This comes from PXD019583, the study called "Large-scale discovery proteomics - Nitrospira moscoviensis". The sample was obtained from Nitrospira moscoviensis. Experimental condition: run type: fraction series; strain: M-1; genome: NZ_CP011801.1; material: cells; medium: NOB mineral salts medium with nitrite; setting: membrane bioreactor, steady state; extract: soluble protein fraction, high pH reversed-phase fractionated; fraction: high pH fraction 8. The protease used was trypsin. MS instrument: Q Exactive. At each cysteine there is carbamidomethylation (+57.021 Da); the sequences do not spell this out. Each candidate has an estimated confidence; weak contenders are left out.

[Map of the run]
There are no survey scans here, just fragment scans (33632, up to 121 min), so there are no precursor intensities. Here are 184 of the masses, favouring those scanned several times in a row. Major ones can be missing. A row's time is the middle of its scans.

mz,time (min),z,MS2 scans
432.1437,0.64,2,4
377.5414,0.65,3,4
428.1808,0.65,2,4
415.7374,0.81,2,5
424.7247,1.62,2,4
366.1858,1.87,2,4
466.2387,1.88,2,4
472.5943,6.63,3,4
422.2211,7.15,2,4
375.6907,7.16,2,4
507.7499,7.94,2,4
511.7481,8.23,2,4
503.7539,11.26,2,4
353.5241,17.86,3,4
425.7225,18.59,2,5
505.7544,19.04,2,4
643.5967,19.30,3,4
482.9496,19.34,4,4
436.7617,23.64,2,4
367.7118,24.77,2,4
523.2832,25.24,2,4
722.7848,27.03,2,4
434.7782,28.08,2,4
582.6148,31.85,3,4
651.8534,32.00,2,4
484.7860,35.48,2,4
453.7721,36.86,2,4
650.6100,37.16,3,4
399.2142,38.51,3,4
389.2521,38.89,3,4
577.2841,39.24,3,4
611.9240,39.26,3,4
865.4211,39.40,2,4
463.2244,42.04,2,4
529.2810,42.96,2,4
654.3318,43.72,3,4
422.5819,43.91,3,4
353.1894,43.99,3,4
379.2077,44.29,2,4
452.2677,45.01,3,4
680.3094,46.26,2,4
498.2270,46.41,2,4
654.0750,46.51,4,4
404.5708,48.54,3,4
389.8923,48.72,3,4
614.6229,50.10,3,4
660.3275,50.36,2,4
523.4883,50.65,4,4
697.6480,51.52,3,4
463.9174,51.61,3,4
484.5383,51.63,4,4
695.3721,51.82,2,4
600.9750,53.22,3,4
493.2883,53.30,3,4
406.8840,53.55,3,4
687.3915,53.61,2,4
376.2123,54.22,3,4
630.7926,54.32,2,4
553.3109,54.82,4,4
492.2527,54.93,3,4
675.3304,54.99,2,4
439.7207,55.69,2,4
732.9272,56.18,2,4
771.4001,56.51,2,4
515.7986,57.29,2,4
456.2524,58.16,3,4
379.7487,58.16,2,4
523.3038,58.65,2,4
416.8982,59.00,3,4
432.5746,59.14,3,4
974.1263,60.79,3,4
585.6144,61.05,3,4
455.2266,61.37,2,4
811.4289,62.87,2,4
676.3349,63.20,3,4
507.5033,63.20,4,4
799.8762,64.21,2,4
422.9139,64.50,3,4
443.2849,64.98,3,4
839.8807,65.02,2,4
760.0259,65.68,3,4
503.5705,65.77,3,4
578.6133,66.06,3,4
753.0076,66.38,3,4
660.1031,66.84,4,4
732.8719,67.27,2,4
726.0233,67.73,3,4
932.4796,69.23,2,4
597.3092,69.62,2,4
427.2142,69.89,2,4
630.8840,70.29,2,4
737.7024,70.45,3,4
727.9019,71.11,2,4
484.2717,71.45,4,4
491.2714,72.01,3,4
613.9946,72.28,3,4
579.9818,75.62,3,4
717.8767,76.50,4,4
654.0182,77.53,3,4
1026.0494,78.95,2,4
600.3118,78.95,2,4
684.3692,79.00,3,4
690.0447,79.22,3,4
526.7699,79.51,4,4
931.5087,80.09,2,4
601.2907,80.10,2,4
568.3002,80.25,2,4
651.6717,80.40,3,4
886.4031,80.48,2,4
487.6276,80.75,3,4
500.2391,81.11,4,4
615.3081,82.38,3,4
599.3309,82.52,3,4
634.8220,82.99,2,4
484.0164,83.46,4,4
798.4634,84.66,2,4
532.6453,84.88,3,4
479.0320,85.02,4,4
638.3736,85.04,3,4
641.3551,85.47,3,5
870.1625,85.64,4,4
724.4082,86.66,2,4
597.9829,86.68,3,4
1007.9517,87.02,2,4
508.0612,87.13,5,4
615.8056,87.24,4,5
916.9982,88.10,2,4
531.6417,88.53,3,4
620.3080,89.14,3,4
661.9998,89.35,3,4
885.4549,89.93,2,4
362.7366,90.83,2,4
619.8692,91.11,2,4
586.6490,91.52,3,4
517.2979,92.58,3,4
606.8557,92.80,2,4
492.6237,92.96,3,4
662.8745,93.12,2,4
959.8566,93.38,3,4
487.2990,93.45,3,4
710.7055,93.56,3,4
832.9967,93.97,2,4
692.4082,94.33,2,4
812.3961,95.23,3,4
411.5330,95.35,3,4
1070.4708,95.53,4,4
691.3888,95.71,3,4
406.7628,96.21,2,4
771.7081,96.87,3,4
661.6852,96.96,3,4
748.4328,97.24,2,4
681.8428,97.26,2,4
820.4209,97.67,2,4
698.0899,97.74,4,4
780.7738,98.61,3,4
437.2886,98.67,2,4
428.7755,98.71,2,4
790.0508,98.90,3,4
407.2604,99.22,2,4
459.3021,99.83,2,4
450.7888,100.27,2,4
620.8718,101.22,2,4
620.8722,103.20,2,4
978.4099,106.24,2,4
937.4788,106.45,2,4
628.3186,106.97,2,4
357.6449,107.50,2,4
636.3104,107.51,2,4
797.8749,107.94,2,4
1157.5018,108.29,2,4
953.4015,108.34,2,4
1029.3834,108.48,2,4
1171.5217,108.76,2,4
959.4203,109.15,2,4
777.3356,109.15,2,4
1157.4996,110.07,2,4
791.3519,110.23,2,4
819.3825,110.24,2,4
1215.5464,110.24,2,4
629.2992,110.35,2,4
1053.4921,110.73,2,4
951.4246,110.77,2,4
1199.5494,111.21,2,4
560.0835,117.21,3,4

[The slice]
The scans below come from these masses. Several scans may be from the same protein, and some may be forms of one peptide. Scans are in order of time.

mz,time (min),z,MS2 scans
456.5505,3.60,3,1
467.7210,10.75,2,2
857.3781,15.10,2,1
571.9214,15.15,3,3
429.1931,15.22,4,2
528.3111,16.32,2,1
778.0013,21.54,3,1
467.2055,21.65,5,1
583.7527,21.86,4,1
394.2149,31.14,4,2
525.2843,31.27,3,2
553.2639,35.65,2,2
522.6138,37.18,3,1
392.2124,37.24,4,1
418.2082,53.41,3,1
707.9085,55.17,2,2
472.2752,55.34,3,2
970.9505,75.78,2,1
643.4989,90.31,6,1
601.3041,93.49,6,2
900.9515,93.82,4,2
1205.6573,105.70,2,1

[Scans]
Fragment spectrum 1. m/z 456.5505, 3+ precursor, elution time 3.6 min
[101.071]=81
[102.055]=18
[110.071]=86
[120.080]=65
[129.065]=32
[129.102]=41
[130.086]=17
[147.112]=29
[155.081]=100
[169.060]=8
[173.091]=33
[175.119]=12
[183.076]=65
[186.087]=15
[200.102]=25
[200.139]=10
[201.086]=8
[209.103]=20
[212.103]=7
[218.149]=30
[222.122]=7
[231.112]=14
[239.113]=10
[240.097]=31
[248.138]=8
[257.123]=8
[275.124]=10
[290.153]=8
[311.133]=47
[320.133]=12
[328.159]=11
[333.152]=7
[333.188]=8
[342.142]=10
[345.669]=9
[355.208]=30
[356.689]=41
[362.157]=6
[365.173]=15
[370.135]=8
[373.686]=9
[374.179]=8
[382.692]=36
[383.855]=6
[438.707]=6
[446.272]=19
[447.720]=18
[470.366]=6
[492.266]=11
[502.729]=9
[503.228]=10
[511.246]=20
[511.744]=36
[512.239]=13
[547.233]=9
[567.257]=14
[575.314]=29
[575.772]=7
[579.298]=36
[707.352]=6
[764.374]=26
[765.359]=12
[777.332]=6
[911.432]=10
Annotation: 101.07 immonium Q | 102.06 a1+ | 110.07 immonium H | 120.08 immonium F | 129.10 y1-H2O+ | 130.09 y1-NH3+ | 147.11 y1+ | 173.09 a2+ | 183.08 b2-H2O+ | 186.09 int(GQ) | 200.10 int(AQ) | 200.14 y2-H2O+ | 201.09 b2+ | 209.10 int(HA) | 218.15 y2+ | 257.12 int(QQ) | 275.12 int(HH) | 290.15 y5++ | 311.13 b3-H2O+ | 328.16 int(AQQ) | 333.15 int(QFG) | 345.67 y6-NH3++ | 355.21 y3+ | 362.16 int(SHH) | 373.69 y7-H2O++ | 374.18 y7-NH3++ | 382.69 y7++ | 492.27 y4+ | 511.25 y9-H2O++ | 511.74 y9-NH3++ | 575.77 y10-NH3++ | 579.30 y5+ | 707.35 y6+ | 764.37 y7+
Plausible peptides:
1) EAQQFGQSHHAK | firm
Protein: Putative octaheme cytochrome c (NITMOv2_1281, A0A0K2GA08)

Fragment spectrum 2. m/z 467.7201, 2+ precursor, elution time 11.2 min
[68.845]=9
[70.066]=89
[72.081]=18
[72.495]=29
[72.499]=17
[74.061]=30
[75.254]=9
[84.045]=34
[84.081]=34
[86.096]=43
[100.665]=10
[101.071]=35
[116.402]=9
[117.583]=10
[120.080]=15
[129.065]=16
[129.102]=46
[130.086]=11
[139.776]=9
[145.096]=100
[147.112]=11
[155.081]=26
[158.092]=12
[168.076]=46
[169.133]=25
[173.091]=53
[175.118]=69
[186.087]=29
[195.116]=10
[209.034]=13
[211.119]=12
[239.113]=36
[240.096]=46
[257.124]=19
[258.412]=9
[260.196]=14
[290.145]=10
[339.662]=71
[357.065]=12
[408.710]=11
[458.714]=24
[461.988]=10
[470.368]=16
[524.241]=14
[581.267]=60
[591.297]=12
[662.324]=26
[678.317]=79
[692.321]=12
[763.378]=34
Annotation: 70.07 immonium P | 84.05 immonium Q-NH3 | 101.07 a1+ | 129.07 int(GA) | 155.08 int(PG) | 158.09 a2+ | 168.08 b2-H2O+ | 175.12 y1+ | 186.09 b2+ | 239.11 b3-H2O+ | 240.10 b3-NH3+ | 257.12 b3+ | 290.15 y2+ | 339.66 y6++ | 458.71 p-H2O++ | 524.24 y4+ | 581.27 y5+ | 678.32 y6+
Plausible peptides:
1) QGAPGAYDR | firm
Protein: Nitroreductase (NITMOv2_0027, A0A0K2G684)

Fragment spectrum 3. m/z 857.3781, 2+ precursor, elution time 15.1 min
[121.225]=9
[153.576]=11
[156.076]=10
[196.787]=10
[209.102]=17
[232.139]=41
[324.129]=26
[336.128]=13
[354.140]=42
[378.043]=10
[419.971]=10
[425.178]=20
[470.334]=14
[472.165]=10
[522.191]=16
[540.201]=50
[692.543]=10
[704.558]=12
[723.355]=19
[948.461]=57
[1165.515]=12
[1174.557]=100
Annotation: 209.10 int(HA) | 232.14 y2+ | 324.13 int(DHA) | 336.13 b3-H2O+ | 354.14 b3+ | 425.18 b4+ | 522.19 b5-H2O+ | 540.20 b5+ | 723.36 y7+ | 948.46 y10+ | 1174.56 y12+
Plausible peptides:
1) TDHADPEPGAPHAADGR | good
Protein: Putative octaheme cytochrome c (NITMOv2_1281, A0A0K2GA08)

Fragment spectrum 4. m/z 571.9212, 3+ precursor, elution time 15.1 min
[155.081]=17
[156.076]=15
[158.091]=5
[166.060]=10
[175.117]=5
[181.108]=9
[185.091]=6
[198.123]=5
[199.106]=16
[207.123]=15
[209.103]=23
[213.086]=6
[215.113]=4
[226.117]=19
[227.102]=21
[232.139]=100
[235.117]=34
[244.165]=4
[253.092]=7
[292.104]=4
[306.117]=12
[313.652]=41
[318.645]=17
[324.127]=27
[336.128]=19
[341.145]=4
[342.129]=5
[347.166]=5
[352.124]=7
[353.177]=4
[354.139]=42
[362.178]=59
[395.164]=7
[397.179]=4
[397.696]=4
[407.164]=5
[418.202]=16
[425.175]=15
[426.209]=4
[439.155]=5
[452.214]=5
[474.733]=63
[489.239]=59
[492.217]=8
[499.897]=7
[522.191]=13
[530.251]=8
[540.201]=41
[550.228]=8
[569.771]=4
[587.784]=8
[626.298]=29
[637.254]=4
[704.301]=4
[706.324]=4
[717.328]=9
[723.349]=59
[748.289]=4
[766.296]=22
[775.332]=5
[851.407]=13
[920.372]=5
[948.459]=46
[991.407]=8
The same neutral mass as scan 3, at another charge and at about the same time. The peaks in common include scan 3's b3+, b4+, b5+, y2+, y7+ and y10+.
Annotation: 155.08 int(PG) | 158.09 y1-NH3+ | 175.12 y1+ | 181.11 int(HA-CO) | 185.09 int(DP-CO) | 199.11 int(PE-CO) | 207.12 int(PH-CO) | 209.10 int(HA) | 213.09 int(DP) | 215.11 y2-NH3+ | 226.12 int(PGA) | 227.10 int(PE) | 232.14 y2+ | 235.12 int(PH) | 253.09 int(DH) | 313.65 y6++ | 324.13 int(DHA) | 336.13 b3-H2O+ | 342.13 int(DPE) | 347.17 y3+ | 353.18 y7-H2O++ | 354.14 b3+ | 362.18 y7++ | 395.16 int(HAAD) | 397.18 a4+ | 397.70 y8++ | 407.16 b4-H2O+ | 418.20 y4+ | 425.18 b4+ | 426.21 y9++ | 439.16 int(DHAD) | 452.21 int(PEPGA) | 474.73 y10++ | 489.24 y5+ | 492.22 int(PHAAD) | 499.90 y15+++ | 522.19 b5-H2O+ | 530.25 y11-H2O++ | 540.20 b5+ | 587.78 y12++ | 626.30 y6+ | 637.25 b6+ | 706.32 y7-NH3+ | 723.35 y7+ | 748.29 b7-H2O+ | 766.30 b7+ | 851.41 y9+ | 920.37 b9+ | 948.46 y10+ | 991.41 b10+
Plausible peptides:
1) TDHADPEPGAPHAADGR | firm
Protein: Putative octaheme cytochrome c (NITMOv2_1281, A0A0K2GA08)

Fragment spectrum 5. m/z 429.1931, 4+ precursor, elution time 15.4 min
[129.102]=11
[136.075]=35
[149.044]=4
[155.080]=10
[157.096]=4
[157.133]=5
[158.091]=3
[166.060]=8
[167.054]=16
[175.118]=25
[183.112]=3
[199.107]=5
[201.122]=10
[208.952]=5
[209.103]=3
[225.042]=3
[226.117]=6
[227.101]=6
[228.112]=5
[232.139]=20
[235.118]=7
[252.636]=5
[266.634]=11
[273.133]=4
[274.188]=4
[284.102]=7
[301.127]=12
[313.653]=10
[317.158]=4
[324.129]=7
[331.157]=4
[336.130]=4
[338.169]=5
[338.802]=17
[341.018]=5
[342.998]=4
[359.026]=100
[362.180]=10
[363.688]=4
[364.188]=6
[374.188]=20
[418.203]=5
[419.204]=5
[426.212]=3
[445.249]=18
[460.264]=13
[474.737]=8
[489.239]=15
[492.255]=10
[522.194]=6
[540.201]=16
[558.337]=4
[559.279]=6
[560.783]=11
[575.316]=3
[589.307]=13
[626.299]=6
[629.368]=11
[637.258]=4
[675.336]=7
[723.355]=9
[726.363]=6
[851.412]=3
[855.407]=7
The same neutral mass as scan 4, in a different charge state and at about the same time. Recurring here: that scan's y5+, y6+, y6++, y7+, y7++, y9+, y9++ and y10++.
Annotation: 158.09 y1-NH3+ | 175.12 y1+ | 226.12 int(PGA) | 232.14 y2+ | 313.65 y6++ | 324.13 int(DHA) | 336.13 b3-H2O+ | 362.18 y7++ | 418.20 y4+ | 426.21 y9++ | 474.74 y10++ | 489.24 y5+ | 522.19 b5-H2O+ | 540.20 b5+ | 626.30 y6+ | 637.26 b6+ | 723.36 y7+ | 851.41 y9+
Plausible peptides:
1) TDHADPEPGAPHAADGR | firm
Protein: Putative octaheme cytochrome c (NITMOv2_1281, A0A0K2GA08)
Further peaks fit a co-eluting peptide: YHKEHEWVR (3+), giving 274.19 y2+ | 301.13 b2+ | 460.26 y3+ | 589.31 y4+ | 726.36 y5+ | 855.41 y6+

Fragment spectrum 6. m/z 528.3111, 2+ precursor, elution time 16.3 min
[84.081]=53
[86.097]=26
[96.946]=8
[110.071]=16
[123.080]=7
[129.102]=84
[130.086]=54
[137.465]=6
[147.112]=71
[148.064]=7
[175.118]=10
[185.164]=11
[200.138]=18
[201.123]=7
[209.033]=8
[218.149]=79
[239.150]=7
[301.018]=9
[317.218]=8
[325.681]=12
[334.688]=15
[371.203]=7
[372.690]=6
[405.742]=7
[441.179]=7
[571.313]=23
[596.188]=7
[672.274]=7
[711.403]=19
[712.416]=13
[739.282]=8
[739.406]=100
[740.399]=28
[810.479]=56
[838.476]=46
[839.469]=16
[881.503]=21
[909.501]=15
Annotation: 84.08 immonium K-NH3 | 86.10 immonium L/I | 129.10 y1-H2O+ | 130.09 y1-NH3+ | 147.11 y1+ | 200.14 y2-H2O+ | 201.12 y2-NH3+ | 218.15 y2+ | 239.15 b2-NH3+ | 317.22 y3+ | 325.68 b6-H2O++ | 334.69 b6++ | 371.20 b3+ | 571.31 b5+ | 739.41 b7+ | 810.48 a8+ | 838.48 b8+ | 909.50 b9+
Plausible peptides:
1) VRDLSPAVAK | firm
Protein: Putative octaheme cytochrome c (NITMOv2_1281, A0A0K2GA08)

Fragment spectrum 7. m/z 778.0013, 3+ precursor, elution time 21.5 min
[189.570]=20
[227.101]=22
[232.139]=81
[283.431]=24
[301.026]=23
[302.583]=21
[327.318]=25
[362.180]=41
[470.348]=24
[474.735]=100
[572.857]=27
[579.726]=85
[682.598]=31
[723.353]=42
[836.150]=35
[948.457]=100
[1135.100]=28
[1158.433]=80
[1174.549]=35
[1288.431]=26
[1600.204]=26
Against scan 5, the neutral mass is about 618.24 Da heavier. Recurring here: that scan's y2+, y7+, y7++ and y10++. Moved by the same mass: that scan's b5+ to 1158.43 (b10+ here).
Annotation: 227.10 int(PE) | 232.14 y2+ | 362.18 y7++ | 474.74 y10++ | 579.73 b10++ | 723.35 y7+ | 948.46 y10+ | 1158.43 b10+ | 1174.55 y12+
Plausible peptides:
1) MDDTRTDHADPEPGAPHAADGR | tentative
Protein: Putative octaheme cytochrome c (NITMOv2_1281, A0A0K2GA08), if the peptide is right

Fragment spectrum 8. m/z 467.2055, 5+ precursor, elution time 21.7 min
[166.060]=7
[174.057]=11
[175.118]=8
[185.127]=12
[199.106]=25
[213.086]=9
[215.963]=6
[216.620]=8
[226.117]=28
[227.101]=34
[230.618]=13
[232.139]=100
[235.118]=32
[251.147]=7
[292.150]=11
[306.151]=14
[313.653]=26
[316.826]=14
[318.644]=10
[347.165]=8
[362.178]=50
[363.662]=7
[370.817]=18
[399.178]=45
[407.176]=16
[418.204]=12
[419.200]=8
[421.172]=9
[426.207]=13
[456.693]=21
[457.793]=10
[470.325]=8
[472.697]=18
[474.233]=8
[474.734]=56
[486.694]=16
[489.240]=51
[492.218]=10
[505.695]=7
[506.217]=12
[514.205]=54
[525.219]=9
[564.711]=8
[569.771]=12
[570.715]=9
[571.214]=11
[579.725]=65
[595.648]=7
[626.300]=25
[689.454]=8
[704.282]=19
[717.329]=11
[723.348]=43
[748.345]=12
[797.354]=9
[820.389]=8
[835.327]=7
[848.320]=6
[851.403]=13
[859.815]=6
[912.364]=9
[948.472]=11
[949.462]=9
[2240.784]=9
Against scan 5, this peptide measures about 618.25 Da heavier. Recurring here: scan 5's y5+, y6+, y6++, y7+, y7++, y9+, y9++ and y10++.
Annotation: 175.12 y1+ | 199.11 int(PE-CO) | 213.09 int(DP) | 226.12 int(PGA) | 227.10 int(PE) | 232.14 y2+ | 235.12 int(PH) | 313.65 y6++ | 316.83 y10+++ | 347.17 y3+ | 362.18 y7++ | 418.20 y4+ | 426.21 y9++ | 474.23 int(DTRT) | 474.73 y10++ | 486.69 b8++ | 489.24 y5+ | 492.22 int(PHAAD) | 570.72 b10-H2O++ | 571.21 b10-NH3++ | 579.73 b10++ | 626.30 y6+ | 723.35 y7+ | 835.33 b7+ | 851.40 y9+ | 948.47 y10+
Plausible peptides:
1) MDDTRTDHADPEPGAPHAADGR | firm
Protein: Putative octaheme cytochrome c (NITMOv2_1281, A0A0K2GA08)

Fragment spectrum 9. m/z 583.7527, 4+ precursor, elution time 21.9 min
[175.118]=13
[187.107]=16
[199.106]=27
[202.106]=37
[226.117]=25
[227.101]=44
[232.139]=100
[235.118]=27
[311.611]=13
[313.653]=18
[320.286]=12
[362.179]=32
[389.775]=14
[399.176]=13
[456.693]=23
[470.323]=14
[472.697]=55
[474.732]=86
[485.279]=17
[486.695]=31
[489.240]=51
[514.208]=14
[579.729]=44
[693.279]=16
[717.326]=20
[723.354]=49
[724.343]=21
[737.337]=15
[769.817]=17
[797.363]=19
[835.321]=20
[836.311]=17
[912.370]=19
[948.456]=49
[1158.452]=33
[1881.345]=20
Same neutral mass as scan 8, in a different charge state and at about the same time. The peaks in common include scan 8's y1+, y2+, y5+, y6++, y7+, y7++, y10+ and y10++.
Annotation: 175.12 y1+ | 199.11 int(PE-CO) | 226.12 int(PGA) | 227.10 int(PE) | 232.14 y2+ | 235.12 int(PH) | 313.65 y6++ | 362.18 y7++ | 474.73 y10++ | 486.70 b8++ | 489.24 y5+ | 579.73 b10++ | 723.35 y7+ | 769.82 b14++ | 835.32 b7+ | 948.46 y10+ | 1158.45 b10+
Plausible peptides:
1) MDDTRTDHADPEPGAPHAADGR | good
Protein: Putative octaheme cytochrome c (NITMOv2_1281, A0A0K2GA08)

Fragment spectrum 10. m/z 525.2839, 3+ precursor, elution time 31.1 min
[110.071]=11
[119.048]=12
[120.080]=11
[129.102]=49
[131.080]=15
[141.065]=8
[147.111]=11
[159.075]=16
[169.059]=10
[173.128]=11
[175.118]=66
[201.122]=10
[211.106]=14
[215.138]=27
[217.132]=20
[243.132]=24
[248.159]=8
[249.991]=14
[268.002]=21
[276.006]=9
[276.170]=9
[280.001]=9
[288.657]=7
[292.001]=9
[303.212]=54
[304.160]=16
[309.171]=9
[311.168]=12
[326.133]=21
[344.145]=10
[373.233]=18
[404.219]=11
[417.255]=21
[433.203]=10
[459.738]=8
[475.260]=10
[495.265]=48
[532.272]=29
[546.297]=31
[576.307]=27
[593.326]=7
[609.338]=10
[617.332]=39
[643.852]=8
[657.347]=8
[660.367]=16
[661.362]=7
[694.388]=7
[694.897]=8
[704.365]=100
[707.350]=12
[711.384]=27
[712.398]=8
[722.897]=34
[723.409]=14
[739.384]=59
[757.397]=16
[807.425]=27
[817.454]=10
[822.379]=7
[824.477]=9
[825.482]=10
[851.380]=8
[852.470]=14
Annotation: 120.08 immonium F | 159.08 a2+ | 169.06 b2-H2O+ | 173.13 int(IS-CO) | 175.12 y1+ | 201.12 int(IS) | 303.21 y2+ | 309.17 y5++ | 417.26 y3+ | 495.27 b5-H2O+ | 546.30 y4+ | 609.34 y10++ | 617.33 y5+ | 694.39 y12++ | 704.37 y6+ | 722.90 y13++ | 739.38 b7-H2O+ | 757.40 b7+ | 817.45 y7+ | 852.47 b8-H2O+
Plausible peptides:
1) EGGLRPFISAENKR | firm
Protein: Putative octaheme cytochrome c (NITMOv2_1281, A0A0K2GA08)

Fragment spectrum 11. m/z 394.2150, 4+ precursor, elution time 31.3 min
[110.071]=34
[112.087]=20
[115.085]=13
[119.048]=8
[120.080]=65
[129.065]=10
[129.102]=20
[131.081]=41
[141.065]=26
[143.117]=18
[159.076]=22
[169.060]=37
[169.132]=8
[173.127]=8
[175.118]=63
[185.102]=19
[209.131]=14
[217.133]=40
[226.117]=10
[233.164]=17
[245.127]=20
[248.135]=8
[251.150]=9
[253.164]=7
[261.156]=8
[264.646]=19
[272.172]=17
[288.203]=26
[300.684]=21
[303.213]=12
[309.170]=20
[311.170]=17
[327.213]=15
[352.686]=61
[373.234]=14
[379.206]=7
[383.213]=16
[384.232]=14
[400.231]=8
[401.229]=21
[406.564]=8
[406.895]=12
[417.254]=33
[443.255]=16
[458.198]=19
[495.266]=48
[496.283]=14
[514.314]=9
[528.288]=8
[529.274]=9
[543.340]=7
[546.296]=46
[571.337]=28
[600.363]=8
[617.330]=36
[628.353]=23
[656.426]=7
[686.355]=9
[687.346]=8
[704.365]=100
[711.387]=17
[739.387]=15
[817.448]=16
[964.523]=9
Same neutral mass as scan 10, in a different charge state and at about the same time. The peaks in common include scan 10's y1+, y2+, y3+, y4+, y5+, y5++, y6+ and y7+.
Annotation: 112.09 immonium R-NH3 | 120.08 immonium F | 159.08 a2+ | 169.06 b2-H2O+ | 175.12 y1+ | 209.13 y3++ | 217.13 int(PF-CO) | 233.16 int(FI-CO) | 245.13 int(PF) | 248.14 b5-H2O++ | 261.16 int(FI) | 264.65 y4-H2O++ | 303.21 y2+ | 309.17 y5++ | 327.21 int(GLR) | 352.69 y6++ | 384.23 int(GGLR) | 400.23 y3-NH3+ | 401.23 int(RPF) | 406.56 y10+++ | 406.90 y10+++ iso1 | 417.25 y3+ | 495.27 b5-H2O+ | 514.31 int(LRPF) | 528.29 y4-H2O+ | 529.27 y4-NH3+ | 546.30 y4+ | 617.33 y5+ | 686.36 y6-H2O+ | 704.37 y6+ | 739.39 b7-H2O+ | 817.45 y7+ | 964.52 y8+
Plausible peptides:
1) EGGLRPFISAENKR | firm
Protein: Putative octaheme cytochrome c (NITMOv2_1281, A0A0K2GA08)

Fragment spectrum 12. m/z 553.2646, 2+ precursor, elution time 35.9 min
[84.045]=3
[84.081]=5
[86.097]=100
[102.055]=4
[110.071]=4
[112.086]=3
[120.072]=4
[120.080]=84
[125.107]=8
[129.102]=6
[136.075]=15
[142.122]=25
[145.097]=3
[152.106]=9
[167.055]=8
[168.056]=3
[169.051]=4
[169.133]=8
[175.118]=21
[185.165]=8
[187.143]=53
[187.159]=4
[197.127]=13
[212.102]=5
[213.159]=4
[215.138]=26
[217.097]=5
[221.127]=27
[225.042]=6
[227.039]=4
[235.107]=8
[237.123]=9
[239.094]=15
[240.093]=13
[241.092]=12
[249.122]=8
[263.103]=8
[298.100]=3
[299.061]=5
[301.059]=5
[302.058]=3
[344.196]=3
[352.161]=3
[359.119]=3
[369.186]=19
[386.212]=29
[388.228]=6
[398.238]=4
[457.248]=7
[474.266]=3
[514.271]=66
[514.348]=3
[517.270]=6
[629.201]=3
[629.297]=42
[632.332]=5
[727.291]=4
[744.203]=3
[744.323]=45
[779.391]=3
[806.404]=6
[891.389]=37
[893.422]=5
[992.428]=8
Annotation: 86.10 immonium L/I | 112.09 immonium R-NH3 | 120.08 immonium F | 175.12 y1+ | 187.14 a2+ | 197.13 b2-H2O+ | 212.10 int(PN) | 215.14 b2+ | 221.13 int(TF-CO) | 235.11 int(FD-CO) | 249.12 int(TF) | 263.10 int(FD) | 344.20 b3-H2O+ | 359.12 int(DDGA) | 369.19 y3-NH3+ | 386.21 y3+ | 457.25 y4+ | 514.27 y5+ | 629.30 y6+ | 727.29 y7-NH3+ | 744.32 y7+ | 891.39 y8+ | 992.43 y9+
Plausible peptides:
1) LTFDDGAPNR | firm
Protein: Nitroreductase (NITMOv2_0027, A0A0K2G684)

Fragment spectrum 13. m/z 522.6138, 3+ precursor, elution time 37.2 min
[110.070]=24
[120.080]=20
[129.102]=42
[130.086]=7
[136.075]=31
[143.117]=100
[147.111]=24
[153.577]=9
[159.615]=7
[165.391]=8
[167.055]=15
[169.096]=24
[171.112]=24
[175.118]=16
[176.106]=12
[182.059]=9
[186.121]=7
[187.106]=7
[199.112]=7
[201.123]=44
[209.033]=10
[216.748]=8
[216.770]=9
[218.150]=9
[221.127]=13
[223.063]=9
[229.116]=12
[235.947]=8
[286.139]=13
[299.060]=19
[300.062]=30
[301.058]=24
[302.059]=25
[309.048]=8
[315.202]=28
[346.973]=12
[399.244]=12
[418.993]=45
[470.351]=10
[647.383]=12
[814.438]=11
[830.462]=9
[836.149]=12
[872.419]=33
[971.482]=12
Annotation: 120.08 immonium F | 129.10 y1-H2O+ | 130.09 y1-NH3+ | 136.08 immonium Y | 143.12 a2+ | 147.11 y1+ | 171.11 b2+ | 201.12 y2-NH3+ | 218.15 y2+ | 286.14 b3+ | 315.20 y3+ | 647.38 y6+
Plausible peptides:
1) GIDLYNDKFGKPAK | good
Protein: Putative octaheme cytochrome c (NITMOv2_1281, A0A0K2GA08)

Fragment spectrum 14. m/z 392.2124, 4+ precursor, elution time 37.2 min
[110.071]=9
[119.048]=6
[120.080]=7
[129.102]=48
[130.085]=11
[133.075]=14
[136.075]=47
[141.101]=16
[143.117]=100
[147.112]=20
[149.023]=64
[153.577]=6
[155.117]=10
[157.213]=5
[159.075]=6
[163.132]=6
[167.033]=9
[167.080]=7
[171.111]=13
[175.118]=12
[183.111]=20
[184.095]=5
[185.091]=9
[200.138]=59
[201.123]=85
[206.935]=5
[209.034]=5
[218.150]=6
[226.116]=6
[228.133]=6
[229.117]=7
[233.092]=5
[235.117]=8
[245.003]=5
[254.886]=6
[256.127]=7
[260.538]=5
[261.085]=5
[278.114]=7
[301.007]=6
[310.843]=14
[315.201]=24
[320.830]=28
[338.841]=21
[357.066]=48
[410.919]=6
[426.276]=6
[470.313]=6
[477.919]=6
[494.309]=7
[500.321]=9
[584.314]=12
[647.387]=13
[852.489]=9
Same neutral mass as scan 13, at another charge and at about the same time. The peaks in common include that scan's b2+, y1+, y2+, y3+ and y6+.
Annotation: 120.08 immonium F | 129.10 y1-H2O+ | 130.09 y1-NH3+ | 136.08 immonium Y | 143.12 a2+ | 147.11 y1+ | 171.11 b2+ | 200.14 y2-H2O+ | 201.12 y2-NH3+ | 218.15 y2+ | 315.20 y3+ | 426.28 y4-NH3+ | 500.32 y5+ | 584.31 y10++ | 647.39 y6+
Plausible peptides:
1) GIDLYNDKFGKPAK | firm
Protein: Putative octaheme cytochrome c (NITMOv2_1281, A0A0K2GA08)

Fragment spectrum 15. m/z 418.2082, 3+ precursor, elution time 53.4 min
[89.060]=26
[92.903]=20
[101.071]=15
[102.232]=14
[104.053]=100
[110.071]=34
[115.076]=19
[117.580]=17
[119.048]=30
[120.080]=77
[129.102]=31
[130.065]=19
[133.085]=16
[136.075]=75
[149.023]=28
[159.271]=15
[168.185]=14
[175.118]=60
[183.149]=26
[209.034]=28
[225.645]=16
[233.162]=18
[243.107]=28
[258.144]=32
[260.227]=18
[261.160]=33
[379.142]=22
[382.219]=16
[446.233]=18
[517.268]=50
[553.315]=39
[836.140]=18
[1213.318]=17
Annotation: 101.07 immonium Q | 104.05 immonium M | 120.08 immonium F | 129.10 y1-H2O+ | 233.16 a2+ | 243.11 int(AGN) | 258.14 y2-NH3+ | 261.16 b2+ | 379.14 int(FAC) | 446.23 y4+ | 517.27 y5+
Plausible peptides:
1) LFACLMAGNQK | good
Protein: Nitroreductase (NITMOv2_0027, A0A0K2G684)

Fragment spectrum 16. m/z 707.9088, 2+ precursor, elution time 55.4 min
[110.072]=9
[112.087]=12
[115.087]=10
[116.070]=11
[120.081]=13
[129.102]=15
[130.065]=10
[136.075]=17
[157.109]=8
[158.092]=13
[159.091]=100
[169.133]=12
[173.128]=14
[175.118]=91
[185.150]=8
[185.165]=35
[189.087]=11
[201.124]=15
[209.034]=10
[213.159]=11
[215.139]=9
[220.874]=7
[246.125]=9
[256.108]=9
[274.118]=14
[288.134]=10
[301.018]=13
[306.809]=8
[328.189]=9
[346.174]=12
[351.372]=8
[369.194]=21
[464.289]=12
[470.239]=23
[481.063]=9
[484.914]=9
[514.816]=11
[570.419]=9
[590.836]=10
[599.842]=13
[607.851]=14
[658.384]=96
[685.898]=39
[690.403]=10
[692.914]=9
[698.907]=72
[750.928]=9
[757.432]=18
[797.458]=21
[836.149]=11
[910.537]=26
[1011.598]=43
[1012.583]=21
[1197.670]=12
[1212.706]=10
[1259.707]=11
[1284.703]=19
Annotation: 112.09 immonium R-NH3 | 157.11 y1-H2O+ | 158.09 y1-NH3+ | 159.09 immonium W | 173.13 a2+ | 175.12 y1+ | 189.09 int(ST) | 201.12 b2+ | 215.14 int(TL) | 256.11 int(SW-H2O) | 274.12 int(SW) | 288.13 int(WT) | 346.17 y3-NH3+ | 369.19 b3-H2O+ | 464.29 y8++ | 470.24 b4-H2O+ | 514.82 y9++ | 607.85 y10++ | 658.38 y6+ | 698.91 p-H2O++ | 757.43 b6+ | 797.46 y7-NH3+ | 910.54 y8-NH3+ | 1011.60 y9-NH3+ | 1197.67 y10-NH3+ | 1284.70 y11-NH3+
Plausible peptides:
1) ISWTLRPVVSTR | good
Protein: Putative octaheme cytochrome c (NITMOv2_1281, A0A0K2GA08)

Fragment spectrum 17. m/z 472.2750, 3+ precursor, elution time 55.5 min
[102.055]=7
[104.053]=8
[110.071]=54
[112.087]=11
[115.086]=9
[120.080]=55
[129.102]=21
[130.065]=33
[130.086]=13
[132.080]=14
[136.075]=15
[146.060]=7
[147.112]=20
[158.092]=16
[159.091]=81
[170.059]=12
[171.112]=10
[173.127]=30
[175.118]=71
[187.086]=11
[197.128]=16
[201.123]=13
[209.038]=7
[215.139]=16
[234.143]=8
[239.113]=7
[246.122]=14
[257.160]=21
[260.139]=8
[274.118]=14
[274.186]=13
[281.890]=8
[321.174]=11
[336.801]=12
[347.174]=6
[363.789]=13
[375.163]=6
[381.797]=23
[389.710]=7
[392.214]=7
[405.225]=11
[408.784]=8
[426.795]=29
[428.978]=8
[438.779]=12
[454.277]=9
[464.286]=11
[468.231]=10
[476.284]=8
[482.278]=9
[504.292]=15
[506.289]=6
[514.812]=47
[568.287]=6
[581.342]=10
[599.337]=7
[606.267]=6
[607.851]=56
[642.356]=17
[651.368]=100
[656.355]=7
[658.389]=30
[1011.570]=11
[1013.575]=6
Same neutral mass as scan 16, at another charge and at about the same time. The peaks in common include that scan's b2+, y1+, y6+, y8++, y9++ and y10++.
Annotation: 112.09 immonium R-NH3 | 158.09 y1-NH3+ | 159.09 immonium W | 173.13 a2+ | 175.12 y1+ | 197.13 int(PV) | 201.12 b2+ | 215.14 int(TL) | 246.12 int(SW-CO) | 274.12 int(SW) | 375.16 int(SWT) | 464.29 y8++ | 514.81 y9++ | 599.34 y10-NH3++ | 607.85 y10++ | 642.36 y11-H2O++ | 651.37 y11++ | 658.39 y6+
Plausible peptides:
1) ISWTLRPVVSTR | firm
Protein: Putative octaheme cytochrome c (NITMOv2_1281, A0A0K2GA08)

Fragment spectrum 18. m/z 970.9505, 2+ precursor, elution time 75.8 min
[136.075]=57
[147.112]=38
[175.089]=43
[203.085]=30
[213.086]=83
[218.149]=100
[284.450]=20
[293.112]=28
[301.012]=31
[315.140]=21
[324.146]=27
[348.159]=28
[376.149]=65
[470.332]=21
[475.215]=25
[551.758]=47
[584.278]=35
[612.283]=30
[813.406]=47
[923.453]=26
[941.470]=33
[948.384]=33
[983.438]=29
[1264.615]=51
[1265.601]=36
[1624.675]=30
Annotation: 136.08 immonium Y | 147.11 y1+ | 175.09 a2+ | 203.09 b2+ | 213.09 int(PD) | 218.15 y2+ | 293.11 int(YE) | 324.15 int(HW) | 376.15 int(PDY) | 475.22 int(PDYV) | 813.41 y7+ | 923.45 y8-H2O+ | 941.47 y8+ | 1264.62 y10+ | 1624.68 b13+
Plausible peptides:
1) MAPDYVHWQGFYEVAK | good
Protein: Putative octaheme cytochrome c (NITMOv2_1281, A0A0K2GA08)

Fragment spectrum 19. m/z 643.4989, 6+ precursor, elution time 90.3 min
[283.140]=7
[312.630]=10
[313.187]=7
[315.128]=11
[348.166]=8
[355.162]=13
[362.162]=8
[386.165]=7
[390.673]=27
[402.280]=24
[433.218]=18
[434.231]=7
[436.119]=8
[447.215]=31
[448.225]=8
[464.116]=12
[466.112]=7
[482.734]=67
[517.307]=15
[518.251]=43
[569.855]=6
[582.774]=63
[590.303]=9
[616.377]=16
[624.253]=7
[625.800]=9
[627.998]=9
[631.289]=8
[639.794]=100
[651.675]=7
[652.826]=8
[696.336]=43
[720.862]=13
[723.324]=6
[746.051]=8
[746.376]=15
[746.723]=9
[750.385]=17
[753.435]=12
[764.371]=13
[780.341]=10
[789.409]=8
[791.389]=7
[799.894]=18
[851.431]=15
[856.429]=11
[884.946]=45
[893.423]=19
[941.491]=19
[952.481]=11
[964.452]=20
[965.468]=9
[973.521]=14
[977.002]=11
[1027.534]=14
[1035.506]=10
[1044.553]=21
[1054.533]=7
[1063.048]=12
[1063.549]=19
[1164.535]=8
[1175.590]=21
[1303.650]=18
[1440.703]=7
Annotation: 312.63 b5++ | 313.19 int(LQA) | 315.13 int(AEN) | 362.16 b6++ | 386.17 int(AAEN) | 390.67 b7++ | 402.28 y3+ | 447.22 b8++ | 482.73 b9++ | 517.31 y4+ | 518.25 b10++ | 582.77 b11++ | 590.30 y16+++ | 616.38 y5+ | 624.25 b5+ | 628.00 y17+++ | 631.29 b12-NH3++ | 639.79 b12++ | 651.68 y18+++ | 696.34 b13++ | 720.86 y12++ | 723.32 b6+ | 753.44 y6+ | 764.37 y13++ | 780.34 b7+ | 789.41 y22+++ | 791.39 y14-NH3++ | 799.89 y14++ | 856.43 y15++ | 884.95 y16++ | 893.42 b8+ | 941.49 y17++ | 952.48 b18++ | 964.45 b9+ | 973.52 y8+ | 977.00 y18++ | 1027.53 y19++ | 1035.51 b10+ | 1044.55 y9+ | 1054.53 y20-NH3++ | 1063.05 y20++ | 1063.55 y20++ iso1 | 1164.54 b11+ | 1175.59 y10+ | 1303.65 y11+ | 1440.70 y12+
Plausible peptides:
1) HAYHDVGLAAENLVLQATALGLASHQMAGYHVDKVR | firm
Protein: Nitroreductase (NITMOv2_0027, A0A0K2G684)

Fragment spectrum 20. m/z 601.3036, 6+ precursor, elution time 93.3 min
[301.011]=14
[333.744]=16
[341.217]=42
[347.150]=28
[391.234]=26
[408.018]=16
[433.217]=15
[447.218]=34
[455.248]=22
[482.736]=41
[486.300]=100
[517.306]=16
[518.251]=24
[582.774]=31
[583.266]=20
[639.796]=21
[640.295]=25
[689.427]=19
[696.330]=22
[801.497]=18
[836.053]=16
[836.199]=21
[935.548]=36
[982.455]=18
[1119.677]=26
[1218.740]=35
Annotation: 341.22 int(VLQ) | 447.22 b8++ | 482.74 b9++ | 518.25 b10++ | 582.77 b11++ | 639.80 b12++ | 640.30 b12++ iso1 | 696.33 b13++
Plausible peptides:
1) HAYHDVGLAAENLVLQATALGLASHQMAGYHVDK picked at isotope +2 | tentative
Protein: Nitroreductase (NITMOv2_0027, A0A0K2G684), if the peptide is right

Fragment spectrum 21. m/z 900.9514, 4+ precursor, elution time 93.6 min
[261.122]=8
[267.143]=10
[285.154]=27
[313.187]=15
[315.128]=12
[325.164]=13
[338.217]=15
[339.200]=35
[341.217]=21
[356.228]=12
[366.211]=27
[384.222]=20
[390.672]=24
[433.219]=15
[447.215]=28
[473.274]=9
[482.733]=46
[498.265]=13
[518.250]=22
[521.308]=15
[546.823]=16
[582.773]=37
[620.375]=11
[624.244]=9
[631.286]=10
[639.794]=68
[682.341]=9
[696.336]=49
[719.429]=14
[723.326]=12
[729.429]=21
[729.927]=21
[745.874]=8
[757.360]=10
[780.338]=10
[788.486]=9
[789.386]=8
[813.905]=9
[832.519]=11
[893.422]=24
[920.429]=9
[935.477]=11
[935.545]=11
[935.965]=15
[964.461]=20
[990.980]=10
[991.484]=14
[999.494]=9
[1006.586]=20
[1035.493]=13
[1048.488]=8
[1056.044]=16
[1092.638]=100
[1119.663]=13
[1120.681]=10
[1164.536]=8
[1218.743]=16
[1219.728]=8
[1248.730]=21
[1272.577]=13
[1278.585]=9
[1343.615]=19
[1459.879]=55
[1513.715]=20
Compared with scan 19, this peptide measures about 255.17 Da lighter. Shared peaks include scan 19's b9+, b9++, b10+, b10++, b11+, b11++, b12++ and b13++. Shifted by that mass, divided by the ion's charge: scan 19's y6+ to 498.27 (y4+ here), y9+ to 789.39 (y7+ here), y10+ to 920.43 (y8+ here), y11+ to 1048.49 (y9+ here), y16++ to 757.36 (y14++ here).
Annotation: 313.19 int(LQA) | 315.13 int(AEN) | 341.22 int(VLQ) | 390.67 b7++ | 447.22 b8++ | 482.73 b9++ | 498.27 y4+ | 518.25 b10++ | 582.77 b11++ | 624.24 b5+ | 631.29 b12-NH3++ | 639.79 b12++ | 696.34 b13++ | 723.33 b6+ | 745.87 b14++ | 757.36 y14++ | 780.34 b7+ | 789.39 y7+ | 813.91 y15++ | 893.42 b8+ | 920.43 y8+ | 964.46 b9+ | 990.98 y19-NH3++ | 991.48 y19-NH3++ iso1 | 999.49 y19++ | 1035.49 b10+ | 1048.49 y9+ | 1056.04 y20++ | 1164.54 b11+ | 1272.58 y11+ | 1278.59 b12+ | 1343.62 y12+ | 1513.72 y14+
Plausible peptides:
1) HAYHDVGLAAENLVLQATALGLASHQMAGYHVDK | firm
Protein: Nitroreductase (NITMOv2_0027, A0A0K2G684)

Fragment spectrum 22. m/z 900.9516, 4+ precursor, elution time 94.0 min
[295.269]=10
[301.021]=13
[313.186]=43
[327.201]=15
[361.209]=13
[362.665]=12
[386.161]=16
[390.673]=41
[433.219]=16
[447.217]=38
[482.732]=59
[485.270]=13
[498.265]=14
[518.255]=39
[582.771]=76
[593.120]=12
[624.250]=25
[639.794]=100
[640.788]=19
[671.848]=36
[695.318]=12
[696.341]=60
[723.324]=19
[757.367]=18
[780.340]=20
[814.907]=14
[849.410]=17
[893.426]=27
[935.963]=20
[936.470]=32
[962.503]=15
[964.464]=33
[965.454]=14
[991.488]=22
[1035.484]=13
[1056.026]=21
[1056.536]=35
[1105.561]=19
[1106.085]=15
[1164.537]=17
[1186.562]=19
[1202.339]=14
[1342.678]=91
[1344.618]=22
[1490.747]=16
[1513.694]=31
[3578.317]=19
The same precursor as scan 21 and at about the same time. Shared peaks include that scan's b11+, b11++, b12++, b13++, y4+, y14+, y14++ and y20++.
Annotation: 313.19 int(LQA) | 327.20 int(NLV) | 361.21 y3+ | 390.67 b7++ | 447.22 b8++ | 482.73 b9++ | 498.27 y4+ | 518.26 b10++ | 582.77 b11++ | 624.25 b5+ | 639.79 b12++ | 696.34 b13++ | 723.32 b6+ | 757.37 y14++ | 780.34 b7+ | 849.41 y16++ | 893.43 b8+ | 936.47 a9+ | 964.46 b9+ | 1035.48 b10+ | 1056.03 y20++ | 1056.54 y20++ iso1 | 1105.56 y21++ | 1164.54 b11+ | 1490.75 b14+ | 1513.69 y14+
Plausible peptides:
1) HAYHDVGLAAENLVLQATALGLASHQMAGYHVDK | good
Protein: Nitroreductase (NITMOv2_0027, A0A0K2G684)

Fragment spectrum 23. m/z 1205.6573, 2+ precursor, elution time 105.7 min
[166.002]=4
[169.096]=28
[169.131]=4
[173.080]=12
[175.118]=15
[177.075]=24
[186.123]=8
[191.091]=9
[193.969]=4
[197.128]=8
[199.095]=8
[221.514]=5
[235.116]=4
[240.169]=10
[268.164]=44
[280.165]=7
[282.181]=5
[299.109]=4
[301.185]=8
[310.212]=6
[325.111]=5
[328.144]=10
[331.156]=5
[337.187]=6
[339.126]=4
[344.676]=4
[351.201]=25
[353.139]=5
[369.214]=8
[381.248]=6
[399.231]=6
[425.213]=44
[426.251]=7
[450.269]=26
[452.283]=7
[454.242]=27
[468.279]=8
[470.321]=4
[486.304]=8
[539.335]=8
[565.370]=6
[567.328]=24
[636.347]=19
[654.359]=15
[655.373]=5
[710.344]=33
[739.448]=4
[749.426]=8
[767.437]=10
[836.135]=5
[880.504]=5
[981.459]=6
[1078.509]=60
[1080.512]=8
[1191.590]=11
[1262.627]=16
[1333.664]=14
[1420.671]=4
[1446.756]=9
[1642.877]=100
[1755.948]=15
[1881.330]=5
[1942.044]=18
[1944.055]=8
Annotation: 169.10 int(PA) | 169.13 int(PV-CO) | 175.12 y1+ | 197.13 int(PV) | 268.16 int(PAV) | 280.17 b3-H2O+ | 282.18 int(LPA) | 310.21 int(LPV) | 351.20 b4-H2O+ | 369.21 b4+ | 381.25 int(LPAV) | 425.21 y3+ | 450.27 b5-H2O+ | 452.28 int(PVLAA) | 454.24 int(PAVW) | 468.28 b5+ | 565.37 int(PVLAAL) | 567.33 int(PAVWL) | 636.35 b6-H2O+ | 654.36 b6+ | 710.34 y6+ | 739.45 a7+ | 749.43 b7-H2O+ | 767.44 b7+ | 981.46 y9+ | 1078.51 y10+ | 1191.59 y11+ | 1262.63 y12+ | 1333.66 y13+ | 1446.76 y14+ | 1642.88 y16+ | 1755.95 y17+ | 1942.04 y18+
Plausible peptides:
1) SLPAVWLPVLAALPGVDAVDSYR picked at isotope +1 | firm
Protein: Putative ABC transporter, permease component (NITMOv2_0969, A0A0K2G8X3)

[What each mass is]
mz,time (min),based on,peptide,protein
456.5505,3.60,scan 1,EAQQFGQSHHAK,Putative octaheme cytochrome c (A0A0K2GA08)
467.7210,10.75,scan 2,QGAPGAYDR,Nitroreductase (A0A0K2G684)
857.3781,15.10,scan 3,TDHADPEPGAPHAADGR,Putative octaheme cytochrome c (A0A0K2GA08)
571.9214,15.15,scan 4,TDHADPEPGAPHAADGR,Putative octaheme cytochrome c (A0A0K2GA08)
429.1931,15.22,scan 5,TDHADPEPGAPHAADGR,Putative octaheme cytochrome c (A0A0K2GA08)
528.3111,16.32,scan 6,VRDLSPAVAK,Putative octaheme cytochrome c (A0A0K2GA08)
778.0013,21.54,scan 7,MDDTRTDHADPEPGAPHAADGR (uncertain),"Putative octaheme cytochrome c (A0A0K2GA08), if the peptide is right"
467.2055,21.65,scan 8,MDDTRTDHADPEPGAPHAADGR,Putative octaheme cytochrome c (A0A0K2GA08)
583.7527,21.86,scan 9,MDDTRTDHADPEPGAPHAADGR,Putative octaheme cytochrome c (A0A0K2GA08)
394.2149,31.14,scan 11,EGGLRPFISAENKR,Putative octaheme cytochrome c (A0A0K2GA08)
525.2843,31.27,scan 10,EGGLRPFISAENKR,Putative octaheme cytochrome c (A0A0K2GA08)
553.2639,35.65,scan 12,LTFDDGAPNR,Nitroreductase (A0A0K2G684)
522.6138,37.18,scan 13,GIDLYNDKFGKPAK,Putative octaheme cytochrome c (A0A0K2GA08)
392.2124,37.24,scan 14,GIDLYNDKFGKPAK,Putative octaheme cytochrome c (A0A0K2GA08)
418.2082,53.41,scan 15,LFACLMAGNQK,Nitroreductase (A0A0K2G684)
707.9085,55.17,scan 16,ISWTLRPVVSTR,Putative octaheme cytochrome c (A0A0K2GA08)
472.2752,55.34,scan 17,ISWTLRPVVSTR,Putative octaheme cytochrome c (A0A0K2GA08)
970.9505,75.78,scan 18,MAPDYVHWQGFYEVAK,Putative octaheme cytochrome c (A0A0K2GA08)
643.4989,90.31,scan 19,HAYHDVGLAAENLVLQATALGLASHQMAGYHVDKVR,Nitroreductase (A0A0K2G684)
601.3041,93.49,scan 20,HAYHDVGLAAENLVLQATALGLASHQMAGYHVDK picked at isotope +2 (uncertain),"Nitroreductase (A0A0K2G684), if the peptide is right"
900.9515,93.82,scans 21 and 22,HAYHDVGLAAENLVLQATALGLASHQMAGYHVDK,Nitroreductase (A0A0K2G684)
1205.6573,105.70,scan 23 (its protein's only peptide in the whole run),SLPAVWLPVLAALPGVDAVDSYR picked at isotope +1,"Putative ABC transporter, permease component (A0A0K2G8X3) (rests on one peptide)"

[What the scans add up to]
- Scans 1, 3, 4, 5, 6, 8, 9, 10, 11, 13, 14, 16, 17 and 18: 8 peptides of Putative octaheme cytochrome c (NITMOv2_1281, A0A0K2GA08). These scans cover residues 1-22, 54-67, 134-145, 301-312, 346-359, 402-417 and 427-436 of its 474 residues. Scan 7 may belong here too.
- Scans 2, 12, 15, 19, 21 and 22: 5 peptides of Nitroreductase (NITMOv2_0027, A0A0K2G684). These scans cover residues 60-79 and 94-139 of its 197 residues. Scan 20 may belong here too.